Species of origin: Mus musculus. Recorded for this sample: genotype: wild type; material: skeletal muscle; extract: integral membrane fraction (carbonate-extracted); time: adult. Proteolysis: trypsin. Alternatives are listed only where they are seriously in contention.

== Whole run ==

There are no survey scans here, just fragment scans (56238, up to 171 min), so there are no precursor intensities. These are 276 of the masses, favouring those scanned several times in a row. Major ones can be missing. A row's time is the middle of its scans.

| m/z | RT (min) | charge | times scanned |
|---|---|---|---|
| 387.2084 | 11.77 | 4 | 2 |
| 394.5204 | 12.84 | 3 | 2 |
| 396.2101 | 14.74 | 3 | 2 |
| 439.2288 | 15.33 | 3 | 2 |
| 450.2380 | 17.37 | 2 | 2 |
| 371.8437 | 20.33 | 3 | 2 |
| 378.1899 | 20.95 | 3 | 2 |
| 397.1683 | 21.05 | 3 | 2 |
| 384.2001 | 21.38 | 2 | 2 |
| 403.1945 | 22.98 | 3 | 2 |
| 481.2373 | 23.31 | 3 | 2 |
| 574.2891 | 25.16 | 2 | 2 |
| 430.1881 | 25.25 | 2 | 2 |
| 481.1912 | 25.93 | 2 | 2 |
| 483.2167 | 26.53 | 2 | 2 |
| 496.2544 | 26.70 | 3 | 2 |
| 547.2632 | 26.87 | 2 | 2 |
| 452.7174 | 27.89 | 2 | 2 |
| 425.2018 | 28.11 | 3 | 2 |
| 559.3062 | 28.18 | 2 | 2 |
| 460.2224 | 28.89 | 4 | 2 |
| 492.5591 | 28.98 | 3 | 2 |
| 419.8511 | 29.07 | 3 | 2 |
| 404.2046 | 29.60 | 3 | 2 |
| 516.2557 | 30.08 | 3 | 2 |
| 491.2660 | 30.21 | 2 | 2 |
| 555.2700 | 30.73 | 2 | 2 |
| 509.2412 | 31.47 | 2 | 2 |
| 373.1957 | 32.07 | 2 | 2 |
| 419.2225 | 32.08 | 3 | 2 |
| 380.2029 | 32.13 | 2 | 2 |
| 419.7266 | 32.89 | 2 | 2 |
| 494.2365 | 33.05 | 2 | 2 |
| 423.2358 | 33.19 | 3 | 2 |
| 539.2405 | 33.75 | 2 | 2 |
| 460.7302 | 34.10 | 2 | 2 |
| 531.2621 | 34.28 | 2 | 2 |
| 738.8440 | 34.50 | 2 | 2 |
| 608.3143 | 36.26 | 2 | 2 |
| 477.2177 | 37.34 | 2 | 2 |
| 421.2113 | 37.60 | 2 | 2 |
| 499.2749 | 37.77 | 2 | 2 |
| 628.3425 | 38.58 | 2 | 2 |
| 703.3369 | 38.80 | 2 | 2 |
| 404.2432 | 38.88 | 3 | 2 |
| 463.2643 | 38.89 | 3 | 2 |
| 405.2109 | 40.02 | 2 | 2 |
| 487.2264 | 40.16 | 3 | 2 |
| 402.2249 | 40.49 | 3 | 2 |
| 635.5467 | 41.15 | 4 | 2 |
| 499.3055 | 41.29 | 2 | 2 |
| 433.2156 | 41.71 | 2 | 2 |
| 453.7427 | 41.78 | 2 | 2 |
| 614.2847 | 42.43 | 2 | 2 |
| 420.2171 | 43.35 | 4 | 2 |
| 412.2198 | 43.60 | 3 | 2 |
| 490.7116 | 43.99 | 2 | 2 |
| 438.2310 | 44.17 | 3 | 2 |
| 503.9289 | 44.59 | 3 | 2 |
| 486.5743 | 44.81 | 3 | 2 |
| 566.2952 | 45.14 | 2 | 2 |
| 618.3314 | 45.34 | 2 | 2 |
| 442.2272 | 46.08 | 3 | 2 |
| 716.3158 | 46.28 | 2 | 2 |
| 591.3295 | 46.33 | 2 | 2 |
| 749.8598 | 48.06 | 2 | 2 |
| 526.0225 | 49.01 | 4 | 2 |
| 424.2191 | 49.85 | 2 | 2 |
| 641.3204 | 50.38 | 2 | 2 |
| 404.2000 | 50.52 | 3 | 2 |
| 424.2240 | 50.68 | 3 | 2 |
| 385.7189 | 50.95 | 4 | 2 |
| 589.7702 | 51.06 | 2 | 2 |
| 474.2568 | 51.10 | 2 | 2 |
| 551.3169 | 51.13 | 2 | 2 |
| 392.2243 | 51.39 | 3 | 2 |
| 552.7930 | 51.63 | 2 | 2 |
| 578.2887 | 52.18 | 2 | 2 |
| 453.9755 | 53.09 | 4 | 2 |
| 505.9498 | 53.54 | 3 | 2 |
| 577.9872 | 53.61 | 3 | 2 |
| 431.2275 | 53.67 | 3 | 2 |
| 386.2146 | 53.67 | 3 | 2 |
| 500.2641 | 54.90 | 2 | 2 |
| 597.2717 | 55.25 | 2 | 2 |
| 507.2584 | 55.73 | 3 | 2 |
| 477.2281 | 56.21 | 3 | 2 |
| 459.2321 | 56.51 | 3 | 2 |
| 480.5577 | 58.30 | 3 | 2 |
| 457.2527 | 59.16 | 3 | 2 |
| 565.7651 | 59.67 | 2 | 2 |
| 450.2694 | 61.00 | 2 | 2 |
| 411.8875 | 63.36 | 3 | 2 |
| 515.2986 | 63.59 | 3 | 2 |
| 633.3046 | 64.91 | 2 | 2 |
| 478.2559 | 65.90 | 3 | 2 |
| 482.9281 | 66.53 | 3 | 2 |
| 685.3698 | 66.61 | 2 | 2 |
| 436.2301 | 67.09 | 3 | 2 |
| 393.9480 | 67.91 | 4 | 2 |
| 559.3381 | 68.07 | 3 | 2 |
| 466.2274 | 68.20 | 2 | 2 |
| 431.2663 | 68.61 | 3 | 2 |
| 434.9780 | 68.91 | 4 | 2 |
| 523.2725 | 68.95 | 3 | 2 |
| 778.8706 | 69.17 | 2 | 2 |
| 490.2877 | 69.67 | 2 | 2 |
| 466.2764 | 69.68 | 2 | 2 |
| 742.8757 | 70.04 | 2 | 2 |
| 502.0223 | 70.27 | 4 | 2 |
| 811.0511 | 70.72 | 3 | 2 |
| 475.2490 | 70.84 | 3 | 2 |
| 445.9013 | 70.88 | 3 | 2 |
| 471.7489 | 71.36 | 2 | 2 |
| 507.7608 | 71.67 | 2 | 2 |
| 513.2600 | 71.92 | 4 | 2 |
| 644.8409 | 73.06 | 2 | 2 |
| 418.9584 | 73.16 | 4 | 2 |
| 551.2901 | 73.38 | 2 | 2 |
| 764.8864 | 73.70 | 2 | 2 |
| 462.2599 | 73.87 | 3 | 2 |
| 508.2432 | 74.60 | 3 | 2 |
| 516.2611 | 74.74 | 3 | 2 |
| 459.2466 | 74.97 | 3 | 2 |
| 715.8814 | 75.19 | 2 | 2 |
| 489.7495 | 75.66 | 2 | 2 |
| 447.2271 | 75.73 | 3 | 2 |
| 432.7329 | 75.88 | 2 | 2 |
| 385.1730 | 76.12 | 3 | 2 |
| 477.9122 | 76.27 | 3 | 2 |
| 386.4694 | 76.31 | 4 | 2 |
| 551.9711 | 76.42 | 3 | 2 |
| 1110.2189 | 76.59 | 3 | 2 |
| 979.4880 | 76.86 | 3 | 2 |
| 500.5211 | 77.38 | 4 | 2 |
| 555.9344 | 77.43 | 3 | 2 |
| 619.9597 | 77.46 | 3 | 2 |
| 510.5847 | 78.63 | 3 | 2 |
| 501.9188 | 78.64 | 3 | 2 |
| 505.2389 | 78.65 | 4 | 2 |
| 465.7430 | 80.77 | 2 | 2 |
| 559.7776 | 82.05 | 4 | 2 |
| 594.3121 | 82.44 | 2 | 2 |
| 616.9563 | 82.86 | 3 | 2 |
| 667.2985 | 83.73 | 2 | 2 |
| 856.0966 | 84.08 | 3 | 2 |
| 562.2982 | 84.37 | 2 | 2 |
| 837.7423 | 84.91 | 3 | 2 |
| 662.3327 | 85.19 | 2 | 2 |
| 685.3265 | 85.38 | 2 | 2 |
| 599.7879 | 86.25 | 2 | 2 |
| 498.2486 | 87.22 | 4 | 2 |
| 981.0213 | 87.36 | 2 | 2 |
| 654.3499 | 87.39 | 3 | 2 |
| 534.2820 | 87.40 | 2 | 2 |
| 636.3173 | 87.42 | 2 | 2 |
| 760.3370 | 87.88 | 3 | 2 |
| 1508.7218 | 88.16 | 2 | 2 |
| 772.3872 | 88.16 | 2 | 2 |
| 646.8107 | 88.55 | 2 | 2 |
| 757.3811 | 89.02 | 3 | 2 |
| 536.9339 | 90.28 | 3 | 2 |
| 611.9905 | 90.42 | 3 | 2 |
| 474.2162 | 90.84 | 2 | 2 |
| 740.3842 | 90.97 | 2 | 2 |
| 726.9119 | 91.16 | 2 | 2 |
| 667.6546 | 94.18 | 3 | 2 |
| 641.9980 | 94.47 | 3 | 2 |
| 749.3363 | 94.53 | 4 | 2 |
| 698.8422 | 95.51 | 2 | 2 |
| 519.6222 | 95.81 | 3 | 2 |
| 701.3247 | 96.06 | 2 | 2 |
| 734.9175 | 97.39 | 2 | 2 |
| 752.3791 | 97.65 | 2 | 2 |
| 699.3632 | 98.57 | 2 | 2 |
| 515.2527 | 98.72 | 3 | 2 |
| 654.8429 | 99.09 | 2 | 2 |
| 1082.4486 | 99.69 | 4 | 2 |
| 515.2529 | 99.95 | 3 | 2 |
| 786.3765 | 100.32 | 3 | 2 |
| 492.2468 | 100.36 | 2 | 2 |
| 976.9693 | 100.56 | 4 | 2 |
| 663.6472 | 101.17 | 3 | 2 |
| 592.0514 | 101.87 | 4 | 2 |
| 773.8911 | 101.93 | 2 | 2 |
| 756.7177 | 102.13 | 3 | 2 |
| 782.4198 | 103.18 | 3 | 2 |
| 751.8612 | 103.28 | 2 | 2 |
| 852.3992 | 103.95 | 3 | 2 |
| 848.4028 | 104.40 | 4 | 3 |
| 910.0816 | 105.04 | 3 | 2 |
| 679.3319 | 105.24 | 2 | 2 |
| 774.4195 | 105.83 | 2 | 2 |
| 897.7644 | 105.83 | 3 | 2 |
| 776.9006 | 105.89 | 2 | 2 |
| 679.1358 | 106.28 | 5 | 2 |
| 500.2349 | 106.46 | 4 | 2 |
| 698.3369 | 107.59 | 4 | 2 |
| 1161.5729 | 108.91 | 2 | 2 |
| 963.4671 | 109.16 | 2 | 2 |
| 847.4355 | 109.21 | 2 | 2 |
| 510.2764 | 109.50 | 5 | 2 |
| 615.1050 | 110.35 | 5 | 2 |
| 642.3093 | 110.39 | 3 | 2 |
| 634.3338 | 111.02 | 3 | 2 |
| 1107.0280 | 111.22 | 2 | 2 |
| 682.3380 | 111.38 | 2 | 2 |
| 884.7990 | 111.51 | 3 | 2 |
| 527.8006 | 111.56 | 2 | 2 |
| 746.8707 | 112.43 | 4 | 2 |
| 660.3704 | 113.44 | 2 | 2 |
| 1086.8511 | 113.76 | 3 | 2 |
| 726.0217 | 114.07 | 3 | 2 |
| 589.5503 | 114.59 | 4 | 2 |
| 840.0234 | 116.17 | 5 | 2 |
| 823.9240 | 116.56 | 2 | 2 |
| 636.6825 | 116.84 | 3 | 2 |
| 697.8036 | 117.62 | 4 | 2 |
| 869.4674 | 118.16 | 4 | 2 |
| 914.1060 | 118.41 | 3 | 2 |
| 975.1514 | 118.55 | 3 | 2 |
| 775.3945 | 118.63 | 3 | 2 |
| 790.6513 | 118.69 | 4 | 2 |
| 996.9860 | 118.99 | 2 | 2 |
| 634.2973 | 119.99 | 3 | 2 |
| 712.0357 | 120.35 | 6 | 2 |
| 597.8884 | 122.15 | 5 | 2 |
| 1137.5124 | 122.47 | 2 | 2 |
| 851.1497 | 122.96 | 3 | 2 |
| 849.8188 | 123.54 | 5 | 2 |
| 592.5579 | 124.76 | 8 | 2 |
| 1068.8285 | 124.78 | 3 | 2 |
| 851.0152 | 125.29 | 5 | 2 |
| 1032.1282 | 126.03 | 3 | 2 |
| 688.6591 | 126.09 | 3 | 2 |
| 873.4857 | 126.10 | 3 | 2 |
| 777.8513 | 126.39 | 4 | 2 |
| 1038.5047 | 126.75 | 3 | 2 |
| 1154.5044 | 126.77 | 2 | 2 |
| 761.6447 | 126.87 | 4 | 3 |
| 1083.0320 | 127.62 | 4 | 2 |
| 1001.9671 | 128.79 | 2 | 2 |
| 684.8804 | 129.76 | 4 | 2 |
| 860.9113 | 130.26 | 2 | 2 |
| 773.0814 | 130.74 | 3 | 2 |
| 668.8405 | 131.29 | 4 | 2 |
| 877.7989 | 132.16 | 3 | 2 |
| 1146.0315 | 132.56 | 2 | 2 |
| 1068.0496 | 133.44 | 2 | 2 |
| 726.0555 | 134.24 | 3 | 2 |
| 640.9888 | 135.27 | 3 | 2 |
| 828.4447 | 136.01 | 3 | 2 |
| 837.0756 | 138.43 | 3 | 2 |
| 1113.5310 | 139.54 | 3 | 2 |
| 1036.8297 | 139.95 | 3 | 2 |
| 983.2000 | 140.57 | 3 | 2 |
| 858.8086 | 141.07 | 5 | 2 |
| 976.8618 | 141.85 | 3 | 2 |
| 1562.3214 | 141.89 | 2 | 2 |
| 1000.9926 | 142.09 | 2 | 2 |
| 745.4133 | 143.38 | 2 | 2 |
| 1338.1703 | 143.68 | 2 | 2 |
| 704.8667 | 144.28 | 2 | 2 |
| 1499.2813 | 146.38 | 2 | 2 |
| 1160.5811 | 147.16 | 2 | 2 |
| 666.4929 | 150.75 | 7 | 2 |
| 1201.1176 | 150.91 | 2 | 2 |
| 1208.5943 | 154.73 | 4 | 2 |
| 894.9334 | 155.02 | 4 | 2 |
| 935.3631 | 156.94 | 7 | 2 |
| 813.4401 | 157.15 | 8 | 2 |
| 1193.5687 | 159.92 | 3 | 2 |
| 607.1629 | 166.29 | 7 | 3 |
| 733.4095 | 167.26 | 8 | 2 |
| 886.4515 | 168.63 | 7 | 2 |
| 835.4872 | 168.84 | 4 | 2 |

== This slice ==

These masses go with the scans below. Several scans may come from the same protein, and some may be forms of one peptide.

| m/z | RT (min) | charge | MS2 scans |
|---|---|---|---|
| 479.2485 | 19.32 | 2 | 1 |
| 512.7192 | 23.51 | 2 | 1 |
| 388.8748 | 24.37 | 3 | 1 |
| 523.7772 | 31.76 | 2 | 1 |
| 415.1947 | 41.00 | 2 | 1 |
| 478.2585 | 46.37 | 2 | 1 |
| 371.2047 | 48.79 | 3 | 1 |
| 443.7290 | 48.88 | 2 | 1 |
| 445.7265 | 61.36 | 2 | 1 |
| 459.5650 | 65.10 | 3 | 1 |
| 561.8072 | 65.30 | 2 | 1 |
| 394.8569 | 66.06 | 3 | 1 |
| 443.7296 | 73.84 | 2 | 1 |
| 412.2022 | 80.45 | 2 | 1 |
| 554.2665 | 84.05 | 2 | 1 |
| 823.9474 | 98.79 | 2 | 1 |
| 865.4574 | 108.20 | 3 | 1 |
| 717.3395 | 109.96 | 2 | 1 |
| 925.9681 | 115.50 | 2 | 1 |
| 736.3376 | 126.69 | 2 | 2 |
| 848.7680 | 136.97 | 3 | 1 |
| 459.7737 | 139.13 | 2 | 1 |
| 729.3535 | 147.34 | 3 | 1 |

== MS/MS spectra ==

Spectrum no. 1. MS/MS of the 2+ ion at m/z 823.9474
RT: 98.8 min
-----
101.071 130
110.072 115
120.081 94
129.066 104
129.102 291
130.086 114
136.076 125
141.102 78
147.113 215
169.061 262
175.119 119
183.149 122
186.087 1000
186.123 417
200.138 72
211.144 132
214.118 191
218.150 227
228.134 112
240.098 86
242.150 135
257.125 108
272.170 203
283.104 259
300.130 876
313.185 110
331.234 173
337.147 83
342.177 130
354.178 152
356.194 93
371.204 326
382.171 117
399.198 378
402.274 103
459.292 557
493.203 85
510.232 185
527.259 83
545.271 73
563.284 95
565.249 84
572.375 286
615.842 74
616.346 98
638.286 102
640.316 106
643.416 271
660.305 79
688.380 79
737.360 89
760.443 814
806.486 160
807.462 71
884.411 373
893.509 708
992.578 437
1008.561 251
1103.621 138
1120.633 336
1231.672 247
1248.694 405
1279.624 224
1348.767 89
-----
Proposed peptides:
1. GQNVQQVSYAIGALAK	0.99
From: Myosin-7 (Myh7, Q91Z83)
Assigned peaks:
- imm(Q), 101.071
- int. GA, 129.066
- y1-H2O, 129.102
- y1-NH3, 130.086
- imm(Y), 136.076
- y1, 147.113
- b2-NH3, 169.061
- b2, 186.087
- int. NV-CO, 186.123
- y2-H2O, 200.138
- int. NV, 214.118
- y2, 218.150
- int. VQ, 228.134
- int. AIG, 242.150
- int. QQ, 257.125
- b3-NH3, 283.104
- b3, 300.130
- int. AIGA, 313.185
- y3, 331.234
- int. QNV, 342.177
- int. VQQ, 356.194
- a4, 371.204
- b4-NH3, 382.171
- b4, 399.198
- y4, 402.274
- y5, 459.292
- b5-NH3, 510.232
- b5, 527.259
- y6, 572.375
- y12-H2O++, 615.842
- y12-H2O++ isotope, 616.346
- b6-NH3, 638.286
- y7, 643.416
- b7-NH3, 737.360
- y9, 893.509
- y10, 992.578
- y11, 1120.633
- y12-NH3, 1231.672
- y12, 1248.694

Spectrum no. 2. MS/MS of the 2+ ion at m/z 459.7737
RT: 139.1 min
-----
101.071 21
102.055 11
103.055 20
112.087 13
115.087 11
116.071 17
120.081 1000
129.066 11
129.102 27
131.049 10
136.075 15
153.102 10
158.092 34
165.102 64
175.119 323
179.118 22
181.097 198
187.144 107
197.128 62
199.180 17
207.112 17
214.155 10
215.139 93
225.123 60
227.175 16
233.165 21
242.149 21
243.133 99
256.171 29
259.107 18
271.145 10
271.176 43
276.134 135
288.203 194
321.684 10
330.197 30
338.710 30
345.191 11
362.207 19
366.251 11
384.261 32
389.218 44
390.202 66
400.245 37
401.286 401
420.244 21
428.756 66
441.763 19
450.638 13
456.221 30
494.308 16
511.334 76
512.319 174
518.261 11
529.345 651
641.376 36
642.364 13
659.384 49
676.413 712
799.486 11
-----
Proposed peptides:
1. [Formyl]-TLFQLLR	0.85
2. none of these	0.15
From: NADH dehydrogenase [ubiquinone] 1 beta subcomplex subunit 1 (Ndufb1, P0DN34)
Assigned peaks:
- imm(Q), 101.071
- a1, 102.055
- imm(R-NH3), 112.087
- imm(F), 120.081
- y1-NH3, 158.092
- y1, 175.119
- int. LL-CO, 199.180
- int. QL-CO, 214.155
- a2, 215.139
- b2-H2O, 225.123
- int. LL, 227.175
- int. QL, 242.149
- b2, 243.133
- y2-NH3, 271.176
- int. FQ, 276.134
- y2, 288.203
- y5-NH3++, 330.197
- y5++, 338.710
- a3, 362.207
- y3-NH3, 384.261
- int. LFQ, 389.218
- b3, 390.202
- y3, 401.286
- y4-H2O, 511.334
- y4-NH3, 512.319
- b4, 518.261
- y4, 529.345
- y5-NH3, 659.384
- y5, 676.413

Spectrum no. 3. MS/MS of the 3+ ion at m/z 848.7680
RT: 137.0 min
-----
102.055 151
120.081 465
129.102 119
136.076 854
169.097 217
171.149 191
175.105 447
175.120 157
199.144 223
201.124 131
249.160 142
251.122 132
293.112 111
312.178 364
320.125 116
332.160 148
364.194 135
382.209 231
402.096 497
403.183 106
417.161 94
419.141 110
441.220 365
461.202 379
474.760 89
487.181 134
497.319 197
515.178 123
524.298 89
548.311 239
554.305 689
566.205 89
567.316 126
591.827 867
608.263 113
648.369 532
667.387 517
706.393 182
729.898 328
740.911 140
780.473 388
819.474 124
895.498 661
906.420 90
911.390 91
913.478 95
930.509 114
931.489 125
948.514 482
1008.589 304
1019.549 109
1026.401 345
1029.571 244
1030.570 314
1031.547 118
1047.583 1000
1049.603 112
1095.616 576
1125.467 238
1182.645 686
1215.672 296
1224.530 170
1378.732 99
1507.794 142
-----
Proposed peptides:
1. [Formyl]-KGPAPLNLEVPAYEFTSDDVVVVG	0.30
2. none of these	0.70
From: Cytochrome b-c1 complex subunit Rieske, mitochondrial (Uqcrfs1, Q9CR68), if the peptide is right
Assigned peaks:
- imm(E), 102.055
- imm(F), 120.081
- a1, 129.102
- imm(Y), 136.076
- y2, 175.105
- int. PAY, 332.160
- b4-H2O, 364.194
- b4, 382.209
- int. SDDV, 417.161
- int. TSDD, 419.141
- int. PAYE, 461.202
- b9++, 474.760
- b10++, 524.298
- int. PLNLE, 567.316
- b7, 706.393
- b8, 819.474
- b9-H2O, 930.509
- b9-NH3, 931.489
- b9, 948.514
- b10-H2O, 1029.571
- b10-NH3, 1030.570
- b10, 1047.583
- b12, 1215.672
- b13, 1378.732
- b14, 1507.794

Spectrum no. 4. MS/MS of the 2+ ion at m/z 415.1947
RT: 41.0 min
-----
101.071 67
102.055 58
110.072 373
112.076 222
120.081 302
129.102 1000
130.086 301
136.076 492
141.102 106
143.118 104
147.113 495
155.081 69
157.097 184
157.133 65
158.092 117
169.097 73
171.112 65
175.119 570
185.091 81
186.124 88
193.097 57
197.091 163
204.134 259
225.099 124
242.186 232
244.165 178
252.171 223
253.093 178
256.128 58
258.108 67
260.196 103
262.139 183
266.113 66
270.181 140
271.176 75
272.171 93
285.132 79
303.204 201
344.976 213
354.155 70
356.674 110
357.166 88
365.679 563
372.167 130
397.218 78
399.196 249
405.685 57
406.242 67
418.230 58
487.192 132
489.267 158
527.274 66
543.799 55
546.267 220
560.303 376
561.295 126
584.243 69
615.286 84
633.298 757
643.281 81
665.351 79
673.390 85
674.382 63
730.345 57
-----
Proposed peptides:
1. [Formyl]-APSFHDK	0.85
2. none of these	0.15
From: Cytochrome c oxidase subunit 7B, mitochondrial (Cox7b, P56393)
Assigned peaks:
- imm(H), 110.072
- imm(F), 120.081
- y1-H2O, 129.102
- y1-NH3, 130.086
- y1, 147.113
- a2, 169.097
- b2, 197.091
- a3, 256.128
- y2, 262.139
- b3-H2O, 266.113
- int. SFH-H2O, 354.155
- y6-H2O++, 356.674
- y6-NH3++, 357.166
- y6++, 365.679
- int. SFH, 372.167
- y3, 399.196
- int. SFHD, 487.192
- y4, 546.267
- int. PSFHD, 584.243
- y5-H2O, 615.286
- y5, 633.298
- y6, 730.345

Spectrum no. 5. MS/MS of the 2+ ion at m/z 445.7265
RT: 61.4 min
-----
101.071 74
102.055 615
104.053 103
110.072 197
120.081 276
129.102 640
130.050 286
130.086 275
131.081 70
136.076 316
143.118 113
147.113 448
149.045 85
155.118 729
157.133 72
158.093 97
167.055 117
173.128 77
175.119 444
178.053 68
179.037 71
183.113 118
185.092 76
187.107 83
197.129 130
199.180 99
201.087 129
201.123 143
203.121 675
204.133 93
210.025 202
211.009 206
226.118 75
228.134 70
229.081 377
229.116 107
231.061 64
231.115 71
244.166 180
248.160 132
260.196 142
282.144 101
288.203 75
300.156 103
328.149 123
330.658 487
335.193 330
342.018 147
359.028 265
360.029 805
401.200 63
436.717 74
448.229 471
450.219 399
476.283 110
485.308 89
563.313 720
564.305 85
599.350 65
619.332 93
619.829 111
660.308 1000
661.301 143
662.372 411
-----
Proposed peptides:
1. [Formyl]-AEVLDSTK	0.85
2. none of these	0.15
From: Cytochrome b-c1 complex subunit Rieske, mitochondrial (Uqcrfs1, Q9CR68)
Assigned peaks:
- imm(E), 102.055
- y1-H2O, 129.102
- y1-NH3, 130.086
- y1, 147.113
- a2, 201.087
- b2, 229.081
- y2, 248.160
- a3, 300.156
- b3, 328.149
- y3, 335.193
- prec-H2O++, 436.717
- y4, 450.219
- y6, 662.372

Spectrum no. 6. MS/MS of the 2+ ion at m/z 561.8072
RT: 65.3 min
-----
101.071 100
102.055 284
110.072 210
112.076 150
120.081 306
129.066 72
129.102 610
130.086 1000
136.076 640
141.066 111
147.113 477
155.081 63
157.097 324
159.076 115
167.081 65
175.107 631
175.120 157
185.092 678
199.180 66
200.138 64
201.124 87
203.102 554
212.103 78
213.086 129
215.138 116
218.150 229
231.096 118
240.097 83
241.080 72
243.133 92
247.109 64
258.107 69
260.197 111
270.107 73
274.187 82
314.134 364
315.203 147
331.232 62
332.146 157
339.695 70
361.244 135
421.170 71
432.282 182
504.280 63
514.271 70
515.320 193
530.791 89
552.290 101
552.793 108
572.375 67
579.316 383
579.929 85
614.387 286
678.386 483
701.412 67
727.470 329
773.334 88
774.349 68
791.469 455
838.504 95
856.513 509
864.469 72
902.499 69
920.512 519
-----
Proposed peptides:
1. TTELVM[Oxidation]ATLK	0.99
From: Ubiquinol-cytochrome-c reductase complex assembly factor 3 (Uqcc3, Q8K2T4)
Assigned peaks:
- imm(E), 102.055
- y1-H2O, 129.102
- y1-NH3, 130.086
- y1, 147.113
- a2, 175.107
- b2-H2O, 185.092
- b2, 203.102
- int. TE-H2O, 213.086
- int. TL, 215.138
- int. TE, 231.096
- int. EL, 243.133
- int. VM[Oxidation], 247.109
- y2, 260.197
- b3-H2O, 314.134
- b3, 332.146
- y6++, 339.695
- y3, 361.244
- y4, 432.282
- y5-CH4SO, 515.320
- y5, 579.316
- y6-CH4SO, 614.387
- y6, 678.386
- y7-CH4SO, 727.470
- y7, 791.469
- y8-CH4SO, 856.513
- y8-H2O, 902.499
- y8, 920.512

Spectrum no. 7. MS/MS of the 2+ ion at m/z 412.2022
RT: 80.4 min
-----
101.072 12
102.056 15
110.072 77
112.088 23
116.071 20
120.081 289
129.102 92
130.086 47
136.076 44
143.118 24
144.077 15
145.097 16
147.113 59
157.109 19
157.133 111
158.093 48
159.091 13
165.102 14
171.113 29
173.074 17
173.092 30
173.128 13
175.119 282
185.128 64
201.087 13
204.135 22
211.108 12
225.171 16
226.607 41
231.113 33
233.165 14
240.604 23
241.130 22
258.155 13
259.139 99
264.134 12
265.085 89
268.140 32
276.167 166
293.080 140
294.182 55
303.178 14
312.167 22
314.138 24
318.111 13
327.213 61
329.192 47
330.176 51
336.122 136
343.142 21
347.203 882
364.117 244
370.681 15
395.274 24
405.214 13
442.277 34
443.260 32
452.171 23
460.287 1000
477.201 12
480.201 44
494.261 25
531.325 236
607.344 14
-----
Proposed peptides: unassigned

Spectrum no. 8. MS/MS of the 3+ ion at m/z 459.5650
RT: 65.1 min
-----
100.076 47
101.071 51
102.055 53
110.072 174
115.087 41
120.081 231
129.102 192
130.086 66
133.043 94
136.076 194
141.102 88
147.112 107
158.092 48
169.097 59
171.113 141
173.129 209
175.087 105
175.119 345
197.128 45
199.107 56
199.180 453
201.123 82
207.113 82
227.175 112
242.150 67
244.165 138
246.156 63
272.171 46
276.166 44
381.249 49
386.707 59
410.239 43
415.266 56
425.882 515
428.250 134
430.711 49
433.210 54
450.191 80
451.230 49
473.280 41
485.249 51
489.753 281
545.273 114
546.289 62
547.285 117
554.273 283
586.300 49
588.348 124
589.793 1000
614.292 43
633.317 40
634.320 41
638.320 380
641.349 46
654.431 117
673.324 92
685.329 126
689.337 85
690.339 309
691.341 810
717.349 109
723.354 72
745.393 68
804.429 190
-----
Proposed peptides:
1. TPAEIREEFER	0.99
From: DnaJ homolog subfamily C member 11 (Dnajc11, Q5U458)
Assigned peaks:
- imm(E), 102.055
- imm(F), 120.081
- y1-NH3, 158.092
- a2, 171.113
- y1, 175.119
- b2, 199.107
- a3, 242.150
- y10+++, 425.882
- y6++, 433.210
- y3, 451.230
- y7++, 489.753
- y8-H2O++, 545.273
- y8++, 554.273
- y9++, 589.793
- y10++, 638.320

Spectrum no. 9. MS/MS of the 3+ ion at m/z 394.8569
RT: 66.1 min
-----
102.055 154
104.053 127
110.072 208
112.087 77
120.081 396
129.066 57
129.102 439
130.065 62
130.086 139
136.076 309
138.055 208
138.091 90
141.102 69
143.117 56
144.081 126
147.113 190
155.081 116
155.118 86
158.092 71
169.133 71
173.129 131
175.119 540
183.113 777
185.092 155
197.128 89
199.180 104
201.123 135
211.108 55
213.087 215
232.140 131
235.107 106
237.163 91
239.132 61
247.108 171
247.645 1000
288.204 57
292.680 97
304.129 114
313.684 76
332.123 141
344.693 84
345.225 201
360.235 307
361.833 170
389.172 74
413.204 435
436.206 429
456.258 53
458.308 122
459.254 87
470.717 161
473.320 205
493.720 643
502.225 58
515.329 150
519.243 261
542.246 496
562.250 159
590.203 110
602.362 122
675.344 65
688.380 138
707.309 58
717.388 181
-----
Proposed peptides:
1. VPDFS[Formyl]DYRR	0.85
2. none of these	0.15
From: Cytochrome b-c1 complex subunit Rieske, mitochondrial (Uqcrfs1, Q9CR68)
Assigned peaks:
- imm(R-NH3), 112.087
- imm(F), 120.081
- imm(Y), 136.076
- y1-NH3, 158.092
- a2, 169.133
- y1, 175.119
- b2, 197.128
- y3-NH3++, 239.132
- y3++, 247.645
- y8+++, 361.833
- y6++, 436.206
- y7++, 493.720
- y8++, 542.246
- y5-NH3, 707.309

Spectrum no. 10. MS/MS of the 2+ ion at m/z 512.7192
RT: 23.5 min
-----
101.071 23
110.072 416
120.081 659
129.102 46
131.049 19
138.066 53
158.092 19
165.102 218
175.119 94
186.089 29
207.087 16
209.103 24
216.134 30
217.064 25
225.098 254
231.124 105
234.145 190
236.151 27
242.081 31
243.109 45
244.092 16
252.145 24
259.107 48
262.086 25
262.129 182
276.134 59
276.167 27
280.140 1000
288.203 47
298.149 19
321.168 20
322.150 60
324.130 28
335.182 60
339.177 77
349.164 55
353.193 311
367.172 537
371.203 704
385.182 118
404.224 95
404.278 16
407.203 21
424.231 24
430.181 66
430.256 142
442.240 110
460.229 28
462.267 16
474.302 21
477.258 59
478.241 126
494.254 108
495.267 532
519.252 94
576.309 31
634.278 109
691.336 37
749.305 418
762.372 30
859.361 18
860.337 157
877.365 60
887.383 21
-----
Proposed peptides:
1. FQDDDQTR	0.99
From: DnaJ homolog subfamily C member 11 (Dnajc11, Q5U458)
Assigned peaks:
- imm(Q), 101.071
- imm(F), 120.081
- y1-NH3, 158.092
- y1, 175.119
- b2-NH3, 259.107
- b2, 276.134
- y2, 276.167
- y3, 404.224
- y7-H2O++, 430.181
- y4, 519.252
- y5, 634.278
- y6, 749.305
- y7-H2O, 859.361
- y7-NH3, 860.337
- y7, 877.365
Probable second peptide in the scan: M[Oxidation]NADNLSSR (2+), giving b2 262.086, y4 462.267, y5 576.309, y6 691.336, y7 762.372

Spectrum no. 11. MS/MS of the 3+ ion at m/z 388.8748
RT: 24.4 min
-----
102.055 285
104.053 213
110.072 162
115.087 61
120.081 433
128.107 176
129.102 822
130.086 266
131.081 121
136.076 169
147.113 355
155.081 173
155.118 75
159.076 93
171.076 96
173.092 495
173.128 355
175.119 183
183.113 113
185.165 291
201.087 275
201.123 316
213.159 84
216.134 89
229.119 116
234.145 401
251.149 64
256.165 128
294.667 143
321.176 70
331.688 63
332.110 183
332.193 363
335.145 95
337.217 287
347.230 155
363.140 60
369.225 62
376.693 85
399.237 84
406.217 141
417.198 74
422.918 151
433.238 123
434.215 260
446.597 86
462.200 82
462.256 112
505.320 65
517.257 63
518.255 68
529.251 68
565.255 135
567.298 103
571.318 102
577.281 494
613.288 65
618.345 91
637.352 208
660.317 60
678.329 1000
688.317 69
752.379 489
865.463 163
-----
Proposed peptides:
1. AEVLDSTKSSK	0.99
From: Cytochrome b-c1 complex subunit Rieske, mitochondrial (Uqcrfs1, Q9CR68)
Assigned peaks:
- imm(E), 102.055
- y1-H2O, 129.102
- y1-NH3, 130.086
- y1, 147.113
- a2, 173.092
- b2, 201.087
- y2-H2O, 216.134
- y2, 234.145
- y3, 321.176
- y7++, 376.693
- int. LDST, 417.198
- y8++, 433.238
- y6, 637.352
- y7, 752.379
- y8, 865.463

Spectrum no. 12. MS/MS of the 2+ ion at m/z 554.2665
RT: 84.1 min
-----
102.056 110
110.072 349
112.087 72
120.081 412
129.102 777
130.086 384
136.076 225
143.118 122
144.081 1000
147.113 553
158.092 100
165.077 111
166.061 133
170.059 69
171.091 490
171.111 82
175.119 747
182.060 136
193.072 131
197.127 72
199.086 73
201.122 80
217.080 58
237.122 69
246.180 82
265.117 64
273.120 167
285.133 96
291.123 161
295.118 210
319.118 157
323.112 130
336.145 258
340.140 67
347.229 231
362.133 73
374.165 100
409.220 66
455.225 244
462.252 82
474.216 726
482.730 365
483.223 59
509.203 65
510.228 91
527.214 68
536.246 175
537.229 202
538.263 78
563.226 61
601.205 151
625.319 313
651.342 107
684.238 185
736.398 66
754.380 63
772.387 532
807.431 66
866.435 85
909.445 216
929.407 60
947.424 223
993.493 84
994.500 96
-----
Proposed peptides: unidentified

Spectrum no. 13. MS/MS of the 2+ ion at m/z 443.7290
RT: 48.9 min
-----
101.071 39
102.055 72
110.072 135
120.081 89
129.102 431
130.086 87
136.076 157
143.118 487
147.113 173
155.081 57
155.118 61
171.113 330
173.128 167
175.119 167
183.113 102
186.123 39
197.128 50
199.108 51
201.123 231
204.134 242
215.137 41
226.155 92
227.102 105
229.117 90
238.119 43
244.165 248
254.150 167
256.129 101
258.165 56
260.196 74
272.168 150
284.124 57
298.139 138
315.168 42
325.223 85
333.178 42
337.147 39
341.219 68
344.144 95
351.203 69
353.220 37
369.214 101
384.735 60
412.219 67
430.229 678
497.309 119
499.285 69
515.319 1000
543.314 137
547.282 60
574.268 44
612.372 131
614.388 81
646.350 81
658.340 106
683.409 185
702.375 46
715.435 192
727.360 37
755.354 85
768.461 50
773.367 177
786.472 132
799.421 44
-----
Proposed peptides:
1. LS[Formyl]DIPEGK	0.70
2. [Formyl]-LSDIPEGK	0.20
The peaks do not settle the modification site.
From: Cytochrome b-c1 complex subunit Rieske, mitochondrial (Uqcrfs1, Q9CR68)
Assigned peaks, taking the likeliest candidate:
- imm(E), 102.055
- y1-H2O, 129.102
- y1-NH3, 130.086
- y1, 147.113
- y2-H2O, 186.123
- a2, 201.123
- y2, 204.134
- b2, 229.117
- int. PEG, 284.124
- y3-H2O, 315.168
- y3, 333.178
- b3, 344.144
- y4-H2O, 412.219
- y4, 430.229
- y5, 543.314
- y6, 658.340
- y7-H2O, 755.354
- y7, 773.367

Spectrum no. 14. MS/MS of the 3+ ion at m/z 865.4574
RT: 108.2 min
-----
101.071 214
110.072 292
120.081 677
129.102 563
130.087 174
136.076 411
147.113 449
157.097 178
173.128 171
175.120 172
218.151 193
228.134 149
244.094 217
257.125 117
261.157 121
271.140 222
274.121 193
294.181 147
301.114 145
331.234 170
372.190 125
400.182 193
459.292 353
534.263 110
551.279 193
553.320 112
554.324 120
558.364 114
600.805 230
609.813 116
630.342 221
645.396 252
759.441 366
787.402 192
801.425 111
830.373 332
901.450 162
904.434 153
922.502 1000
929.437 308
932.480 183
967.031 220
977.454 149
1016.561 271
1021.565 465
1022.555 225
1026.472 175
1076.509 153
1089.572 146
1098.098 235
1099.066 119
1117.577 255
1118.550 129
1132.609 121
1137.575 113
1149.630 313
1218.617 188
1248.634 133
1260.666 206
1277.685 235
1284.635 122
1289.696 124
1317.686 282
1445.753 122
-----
Proposed peptides:
1. VGNEYVTK[Carbamidomethyl]GQNVQQVSYAIGALAK	0.30
2. none of these	0.70
From: Myosin-7 (Myh7, Q91Z83), if the peptide is right
Assigned peaks:
- imm(Q), 101.071
- a2, 129.102
- y1-NH3, 130.087
- imm(Y), 136.076
- y1, 147.113
- b2, 157.097
- y2, 218.151
- b3, 271.140
- int. GNE, 301.114
- y3, 331.234
- a4, 372.190
- b4, 400.182
- y5, 459.292
- y18++, 967.031
- y19++, 1016.561
- y20-NH3++, 1089.572
- y20++, 1098.098

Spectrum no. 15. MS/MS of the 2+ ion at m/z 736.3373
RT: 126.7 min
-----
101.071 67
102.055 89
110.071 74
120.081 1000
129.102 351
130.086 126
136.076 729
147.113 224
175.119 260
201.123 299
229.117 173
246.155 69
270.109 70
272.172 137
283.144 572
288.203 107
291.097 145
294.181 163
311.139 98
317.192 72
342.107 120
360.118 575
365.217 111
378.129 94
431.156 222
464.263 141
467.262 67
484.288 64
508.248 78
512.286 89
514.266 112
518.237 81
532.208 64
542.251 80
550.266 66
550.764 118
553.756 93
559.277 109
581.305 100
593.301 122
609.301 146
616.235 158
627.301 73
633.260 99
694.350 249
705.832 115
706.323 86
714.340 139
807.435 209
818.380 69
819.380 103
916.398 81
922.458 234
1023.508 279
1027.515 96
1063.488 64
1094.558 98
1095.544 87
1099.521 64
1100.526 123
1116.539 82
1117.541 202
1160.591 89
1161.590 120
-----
Proposed peptides:
1. [Formyl]-DFSATDLTEFAAR	0.85
2. none of these	0.15
From: 3-ketoacyl-CoA thiolase, mitochondrial (Acaa2, Q8BWT1)
Assigned peaks:
- imm(E), 102.055
- imm(F), 120.081
- y1, 175.119
- y2, 246.155
- b2, 291.097
- y3, 317.192
- b3-H2O, 360.118
- b3, 378.129
- b4-H2O, 431.156
- y4, 464.263
- b5-H2O, 532.208
- y5, 593.301
- y6, 694.350
- y7, 807.435
- y8, 922.458
- y9, 1023.508

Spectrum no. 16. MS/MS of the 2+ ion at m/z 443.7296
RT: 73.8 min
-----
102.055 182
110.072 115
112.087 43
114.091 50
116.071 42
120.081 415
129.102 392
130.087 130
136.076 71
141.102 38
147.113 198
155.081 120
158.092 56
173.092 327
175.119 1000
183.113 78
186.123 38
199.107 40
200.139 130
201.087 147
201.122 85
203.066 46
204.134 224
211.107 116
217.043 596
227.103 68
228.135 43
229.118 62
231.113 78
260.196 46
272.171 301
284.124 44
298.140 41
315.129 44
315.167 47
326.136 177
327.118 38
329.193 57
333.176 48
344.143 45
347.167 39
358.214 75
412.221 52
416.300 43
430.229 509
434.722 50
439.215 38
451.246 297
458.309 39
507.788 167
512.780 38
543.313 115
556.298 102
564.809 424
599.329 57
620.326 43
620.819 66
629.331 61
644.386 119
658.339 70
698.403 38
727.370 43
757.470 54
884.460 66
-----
Proposed peptides:
1. [Formyl]-LSDIPEGK	0.85
2. none of these	0.15
From: Cytochrome b-c1 complex subunit Rieske, mitochondrial (Uqcrfs1, Q9CR68)
Assigned peaks:
- imm(E), 102.055
- a1, 114.091
- y1-H2O, 129.102
- y1-NH3, 130.087
- y1, 147.113
- y2-H2O, 186.123
- a2, 201.122
- y2, 204.134
- b2-H2O, 211.107
- b2, 229.118
- int. PEG, 284.124
- y3-H2O, 315.167
- b3-H2O, 326.136
- y3, 333.176
- b3, 344.143
- y4-H2O, 412.221
- y4, 430.229
- prec-H2O++, 434.722
- b4-H2O, 439.215
- y5, 543.313
- y6, 658.339

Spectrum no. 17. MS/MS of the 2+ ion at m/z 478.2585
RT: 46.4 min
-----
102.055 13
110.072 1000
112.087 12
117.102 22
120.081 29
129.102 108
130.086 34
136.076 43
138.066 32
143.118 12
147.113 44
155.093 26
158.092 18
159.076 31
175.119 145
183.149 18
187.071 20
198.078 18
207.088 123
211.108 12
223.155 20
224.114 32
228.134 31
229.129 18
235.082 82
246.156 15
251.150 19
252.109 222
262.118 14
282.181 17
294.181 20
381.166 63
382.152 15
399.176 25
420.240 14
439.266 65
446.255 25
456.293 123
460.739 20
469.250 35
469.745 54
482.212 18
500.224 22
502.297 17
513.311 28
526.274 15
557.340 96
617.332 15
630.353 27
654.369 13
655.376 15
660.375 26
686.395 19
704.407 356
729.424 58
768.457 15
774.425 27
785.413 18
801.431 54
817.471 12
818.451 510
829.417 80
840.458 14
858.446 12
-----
Proposed peptides:
1. HNFTPLAR	0.99
From: 3-ketoacyl-CoA thiolase, mitochondrial (Acaa2, Q8BWT1)
Assigned peaks:
- imm(H), 110.072
- imm(R-NH3), 112.087
- imm(F), 120.081
- y1-NH3, 158.092
- y1, 175.119
- a2, 224.114
- y2-NH3, 229.129
- b2-NH3, 235.082
- y2, 246.156
- b2, 252.109
- int. NF, 262.118
- int. PLA, 282.181
- b3-H2O, 381.166
- b3-NH3, 382.152
- b3, 399.176
- y4-NH3, 439.266
- y4, 456.293
- prec-H2O++, 469.250
- prec-NH3++, 469.745
- b4-H2O, 482.212
- b4, 500.224
- y5, 557.340
- y6-H2O, 686.395
- y6, 704.407
- y7-NH3, 801.431
- y7, 818.451

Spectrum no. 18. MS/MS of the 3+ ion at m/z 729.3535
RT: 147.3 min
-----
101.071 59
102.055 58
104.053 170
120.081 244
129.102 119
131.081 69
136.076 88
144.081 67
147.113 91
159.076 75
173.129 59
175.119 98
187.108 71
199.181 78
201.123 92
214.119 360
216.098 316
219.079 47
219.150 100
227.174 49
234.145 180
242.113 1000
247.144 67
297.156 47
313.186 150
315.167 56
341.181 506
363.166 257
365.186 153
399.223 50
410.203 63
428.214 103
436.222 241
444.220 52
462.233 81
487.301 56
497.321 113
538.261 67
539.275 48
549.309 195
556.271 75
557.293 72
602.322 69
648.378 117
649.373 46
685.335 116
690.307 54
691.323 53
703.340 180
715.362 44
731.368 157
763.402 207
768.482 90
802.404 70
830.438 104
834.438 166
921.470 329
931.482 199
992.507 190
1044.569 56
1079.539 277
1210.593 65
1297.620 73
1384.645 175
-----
Proposed peptides:
1. [Formyl]-NVVSQFVSSMSASADVLAMSK	0.85
2. none of these	0.15
From: Cytochrome b-c1 complex subunit Rieske, mitochondrial (Uqcrfs1, Q9CR68)
Assigned peaks:
- imm(Q), 101.071
- imm(M), 104.053
- imm(F), 120.081
- y1-H2O, 129.102
- int. SA-CO, 131.081
- y1, 147.113
- int. SA, 159.076
- int. VS, 187.108
- a2, 214.119
- int. SQ, 216.098
- int. SM, 219.079
- int. FV-CO, 219.150
- y2, 234.145
- b2, 242.113
- int. FV, 247.144
- int. VSQ-H2O, 297.156
- a3, 313.186
- int. VSQ, 315.167
- b3, 341.181
- int. SQF, 363.166
- y3, 365.186
- int. ADVL, 399.223
- b4-H2O, 410.203
- b4, 428.214
- y4, 436.222
- int. VSQF, 462.233
- b5-H2O, 538.261
- y5, 549.309
- b5, 556.271
- y6, 648.378
- b6-H2O, 685.335
- b6, 703.340
- y7, 763.402
- b7, 802.404
- y8, 834.438
- y9, 921.470
- y10, 992.507
- y11, 1079.539
- y13, 1297.620
- y14, 1384.645

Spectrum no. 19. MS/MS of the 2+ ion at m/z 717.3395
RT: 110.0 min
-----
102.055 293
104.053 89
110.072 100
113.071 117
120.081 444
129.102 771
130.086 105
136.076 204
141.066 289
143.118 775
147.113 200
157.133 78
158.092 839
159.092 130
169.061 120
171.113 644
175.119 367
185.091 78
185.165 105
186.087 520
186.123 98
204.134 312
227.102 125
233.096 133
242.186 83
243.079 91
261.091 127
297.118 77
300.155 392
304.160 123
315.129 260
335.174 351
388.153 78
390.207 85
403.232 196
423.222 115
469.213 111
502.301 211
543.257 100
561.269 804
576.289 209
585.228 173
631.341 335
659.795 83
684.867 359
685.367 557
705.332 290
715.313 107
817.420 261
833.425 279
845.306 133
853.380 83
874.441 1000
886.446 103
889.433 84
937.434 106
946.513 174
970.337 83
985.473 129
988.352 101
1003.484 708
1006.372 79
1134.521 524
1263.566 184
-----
Proposed peptides:
1. GLEMEGWEVVER	0.99
From: DnaJ homolog subfamily C member 11 (Dnajc11, Q5U458)
Assigned peaks:
- imm(E), 102.055
- imm(M), 104.053
- a2, 143.118
- y1-NH3, 158.092
- imm(W), 159.092
- b2, 171.113
- y1, 175.119
- int. EM-CO, 233.096
- int. EM-H2O, 243.079
- int. EM, 261.091
- b3, 300.155
- y2, 304.160
- y3, 403.232
- y4, 502.301
- y5, 631.341
- y6, 817.420
- y7, 874.441
- y8-H2O, 985.473
- y8, 1003.484
- y9, 1134.521
- y10, 1263.566

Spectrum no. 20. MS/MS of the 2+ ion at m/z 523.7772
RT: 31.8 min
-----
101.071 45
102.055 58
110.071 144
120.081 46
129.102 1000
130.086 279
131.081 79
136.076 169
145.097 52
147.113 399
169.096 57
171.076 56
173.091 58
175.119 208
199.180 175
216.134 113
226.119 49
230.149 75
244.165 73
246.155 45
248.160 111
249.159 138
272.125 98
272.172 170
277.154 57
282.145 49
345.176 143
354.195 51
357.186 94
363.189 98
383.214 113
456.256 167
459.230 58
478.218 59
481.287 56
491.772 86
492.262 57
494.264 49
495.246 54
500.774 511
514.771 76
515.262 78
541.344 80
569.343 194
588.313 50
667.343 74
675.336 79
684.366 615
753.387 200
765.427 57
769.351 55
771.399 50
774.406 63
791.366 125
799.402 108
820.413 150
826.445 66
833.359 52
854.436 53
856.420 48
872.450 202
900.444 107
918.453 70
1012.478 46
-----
Proposed peptides:
1. RAEVLDS[Formyl]TK	0.65
2. RAEVLDST[Formyl]K	0.25
The peaks do not settle the modification site.
From: Cytochrome b-c1 complex subunit Rieske, mitochondrial (Uqcrfs1, Q9CR68)
Assigned peaks, taking the likeliest candidate:
- imm(E), 102.055
- y1-H2O, 129.102
- y1-NH3, 130.086
- y1, 147.113
- y2-H2O, 230.149
- y2, 248.160
- y3-H2O, 345.176
- b3, 357.186
- y3, 363.189
- b4, 456.256
- y4, 478.218
- prec-H2O++, 514.771
- prec-NH3++, 515.262
- a5, 541.344
- b5, 569.343
- b6-NH3, 667.343
- b6, 684.366
- a7, 771.399
- b7, 799.402
- y8-H2O, 872.450
- b8, 900.444

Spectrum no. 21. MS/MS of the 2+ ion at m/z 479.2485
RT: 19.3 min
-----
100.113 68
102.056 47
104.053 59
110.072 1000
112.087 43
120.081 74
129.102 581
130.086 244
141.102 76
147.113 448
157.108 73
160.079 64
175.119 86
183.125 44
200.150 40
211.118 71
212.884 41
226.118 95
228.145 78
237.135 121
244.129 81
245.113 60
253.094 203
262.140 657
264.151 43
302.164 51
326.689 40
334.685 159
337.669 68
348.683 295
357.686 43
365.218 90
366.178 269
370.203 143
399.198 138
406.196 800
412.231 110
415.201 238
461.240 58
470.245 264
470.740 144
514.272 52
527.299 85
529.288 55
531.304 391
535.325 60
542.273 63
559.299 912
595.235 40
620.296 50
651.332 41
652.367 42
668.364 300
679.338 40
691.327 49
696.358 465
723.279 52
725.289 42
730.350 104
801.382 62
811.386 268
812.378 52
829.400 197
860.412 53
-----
Relative to scan 4, the neutral mass is about 128.11 Da heavier. Shared peaks include that scan's y1, y2, y3 and y6.
Proposed peptides:
1. RAPSFHDK	0.99
From: Cytochrome c oxidase subunit 7B, mitochondrial (Cox7b, P56393)
Assigned peaks:
- imm(H), 110.072
- imm(R-NH3), 112.087
- imm(F), 120.081
- y1-H2O, 129.102
- y1-NH3, 130.086
- y1, 147.113
- a2, 200.150
- b2-NH3, 211.118
- b2, 228.145
- y2-H2O, 244.129
- y2-NH3, 245.113
- int. HD, 253.094
- y2, 262.140
- b6++, 348.683
- y3, 399.198
- b7++, 406.196
- b4, 412.231
- prec-H2O++, 470.245
- prec-NH3++, 470.740
- a5, 531.304
- b5-NH3, 542.273
- b5, 559.299
- a6, 668.364
- b6, 696.358
- y6, 730.350
- y7, 801.382
- b7, 811.386

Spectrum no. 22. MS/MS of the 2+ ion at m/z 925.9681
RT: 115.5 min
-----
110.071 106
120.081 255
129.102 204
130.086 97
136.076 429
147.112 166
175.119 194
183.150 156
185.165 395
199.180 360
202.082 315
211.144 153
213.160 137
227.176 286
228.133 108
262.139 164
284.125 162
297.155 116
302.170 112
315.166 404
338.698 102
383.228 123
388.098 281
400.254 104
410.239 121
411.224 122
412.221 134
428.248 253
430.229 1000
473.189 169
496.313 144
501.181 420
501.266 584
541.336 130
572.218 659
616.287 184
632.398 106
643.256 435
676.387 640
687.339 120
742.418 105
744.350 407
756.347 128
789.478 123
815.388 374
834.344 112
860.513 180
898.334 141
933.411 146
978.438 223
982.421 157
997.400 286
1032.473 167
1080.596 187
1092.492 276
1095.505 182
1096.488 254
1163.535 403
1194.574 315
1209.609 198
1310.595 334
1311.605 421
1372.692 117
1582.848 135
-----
Proposed peptides:
1. LLSNLFANYAGADAPADK	0.99
From: Myosin-7 (Myh7, Q91Z83)
Assigned peaks:
- imm(F), 120.081
- y1-H2O, 129.102
- y1-NH3, 130.086
- imm(Y), 136.076
- y1, 147.112
- a2, 199.180
- int. SN, 202.082
- b2, 227.176
- int. NL, 228.133
- y2, 262.139
- int. DAP, 284.125
- y3-H2O, 315.166
- a4, 400.254
- b4-H2O, 410.239
- b4-NH3, 411.224
- y4-H2O, 412.221
- b4, 428.248
- y4, 430.229
- y5, 501.266
- b5, 541.336
- y6, 616.287
- y7, 687.339
- b7-NH3, 742.418
- y8, 744.350
- y9, 815.388
- y10, 978.438
- y11, 1092.492
- y12, 1163.535
- y13, 1310.595
- y13 isotope, 1311.605

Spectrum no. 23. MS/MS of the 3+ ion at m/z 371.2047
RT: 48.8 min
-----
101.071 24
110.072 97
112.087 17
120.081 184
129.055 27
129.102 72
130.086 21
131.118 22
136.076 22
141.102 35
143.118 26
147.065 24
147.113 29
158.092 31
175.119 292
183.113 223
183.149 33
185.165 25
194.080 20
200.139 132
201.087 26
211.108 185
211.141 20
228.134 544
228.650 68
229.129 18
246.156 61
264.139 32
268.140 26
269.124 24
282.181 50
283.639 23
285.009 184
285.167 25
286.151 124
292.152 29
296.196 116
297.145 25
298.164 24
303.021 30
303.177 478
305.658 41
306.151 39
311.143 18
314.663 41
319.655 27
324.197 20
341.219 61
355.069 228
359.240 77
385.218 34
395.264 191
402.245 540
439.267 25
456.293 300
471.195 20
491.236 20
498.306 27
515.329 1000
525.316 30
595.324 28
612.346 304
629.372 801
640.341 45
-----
Relative to scan 17, this peptide measures about 156.09 Da heavier. The peaks in common include scan 17's y1, y2 and y4.
Proposed peptides:
1. KHNFT[Formyl]PLAR	0.80
2. none of these	0.20
From: 3-ketoacyl-CoA thiolase, mitochondrial (Acaa2, Q8BWT1), if the peptide is right
Assigned peaks:
- imm(H), 110.072
- imm(R-NH3), 112.087
- imm(F), 120.081
- y1-NH3, 158.092
- y1, 175.119
- y4++, 228.650
- y2-NH3, 229.129
- y2, 246.156
- b4++, 264.139
- b5-H2O++, 319.655
- y3, 359.240
- y4-NH3, 439.267
- y4, 456.293

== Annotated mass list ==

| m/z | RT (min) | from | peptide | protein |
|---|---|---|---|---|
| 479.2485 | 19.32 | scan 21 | RAPSFHDK | Cox7b |
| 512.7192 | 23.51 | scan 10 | FQDDDQTR | Dnajc11 |
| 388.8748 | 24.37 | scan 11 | AEVLDSTKSSK | Uqcrfs1 |
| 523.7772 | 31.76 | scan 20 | RAEVLDS[Formyl]TK (site uncertain) | Uqcrfs1 |
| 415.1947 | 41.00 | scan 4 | [Formyl]-APSFHDK | Cox7b |
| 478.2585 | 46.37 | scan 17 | HNFTPLAR | Acaa2 |
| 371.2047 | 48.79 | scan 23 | KHNFT[Formyl]PLAR (uncertain) | Acaa2, if the peptide is right |
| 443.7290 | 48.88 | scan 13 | LS[Formyl]DIPEGK (site uncertain) | Uqcrfs1 |
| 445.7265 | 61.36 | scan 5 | [Formyl]-AEVLDSTK | Uqcrfs1 |
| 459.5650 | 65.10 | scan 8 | TPAEIREEFER | Dnajc11 |
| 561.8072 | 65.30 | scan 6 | TTELVM[Oxidation]ATLK | Uqcc3 |
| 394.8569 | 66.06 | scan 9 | VPDFS[Formyl]DYRR | Uqcrfs1 |
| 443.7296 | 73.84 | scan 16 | [Formyl]-LSDIPEGK | Uqcrfs1 |
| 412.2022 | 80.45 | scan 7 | unknown | - |
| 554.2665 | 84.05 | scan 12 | unknown | - |
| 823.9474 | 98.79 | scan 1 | GQNVQQVSYAIGALAK | Myh7 |
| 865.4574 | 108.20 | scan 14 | VGNEYVTK[Carbamidomethyl]GQNVQQVSYAIGALAK (only a guess) | Myh7, if the peptide is right |
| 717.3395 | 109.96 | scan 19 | GLEMEGWEVVER | Dnajc11 |
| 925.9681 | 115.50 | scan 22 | LLSNLFANYAGADAPADK | Myh7 |
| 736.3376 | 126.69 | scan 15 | [Formyl]-DFSATDLTEFAAR | Acaa2 |
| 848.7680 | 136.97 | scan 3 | [Formyl]-KGPAPLNLEVPAYEFTSDDVVVVG (only a guess) | Uqcrfs1, if the peptide is right |
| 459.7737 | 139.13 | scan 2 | [Formyl]-TLFQLLR | Ndufb1 |
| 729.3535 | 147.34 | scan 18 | [Formyl]-NVVSQFVSSMSASADVLAMSK | Uqcrfs1 |

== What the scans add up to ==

- Scans 1 and 22: 2 peptides of Myosin-7 (Myh7, Q91Z83). These scans cover residues 414-429 and 616-633 of its 1935 residues. Scan 14 may belong here too.
- Scans 4 and 21: 2 peptides of Cytochrome c oxidase subunit 7B, mitochondrial (Cox7b, P56393). These scans cover residues 29-36 of its 80 residues.
- Scans 5, 9, 11, 13, 16, 18 and 20: 6 peptides of Cytochrome b-c1 complex subunit Rieske, mitochondrial (Uqcrfs1, Q9CR68). These scans cover residues 85-104, 131-151 and 156-163 of its 274 residues. Scan 3 may belong here too.
- Scans 8, 10 and 19: 3 peptides of DnaJ homolog subfamily C member 11 (Dnajc11, Q5U458). These scans cover residues 85-96, 99-109 and 314-321 of its 559 residues.
- Scans 15 and 17: 2 peptides of 3-ketoacyl-CoA thiolase, mitochondrial (Acaa2, Q8BWT1). These scans cover residues 26-38 and 271-278 of its 397 residues. Scan 23 may belong here too.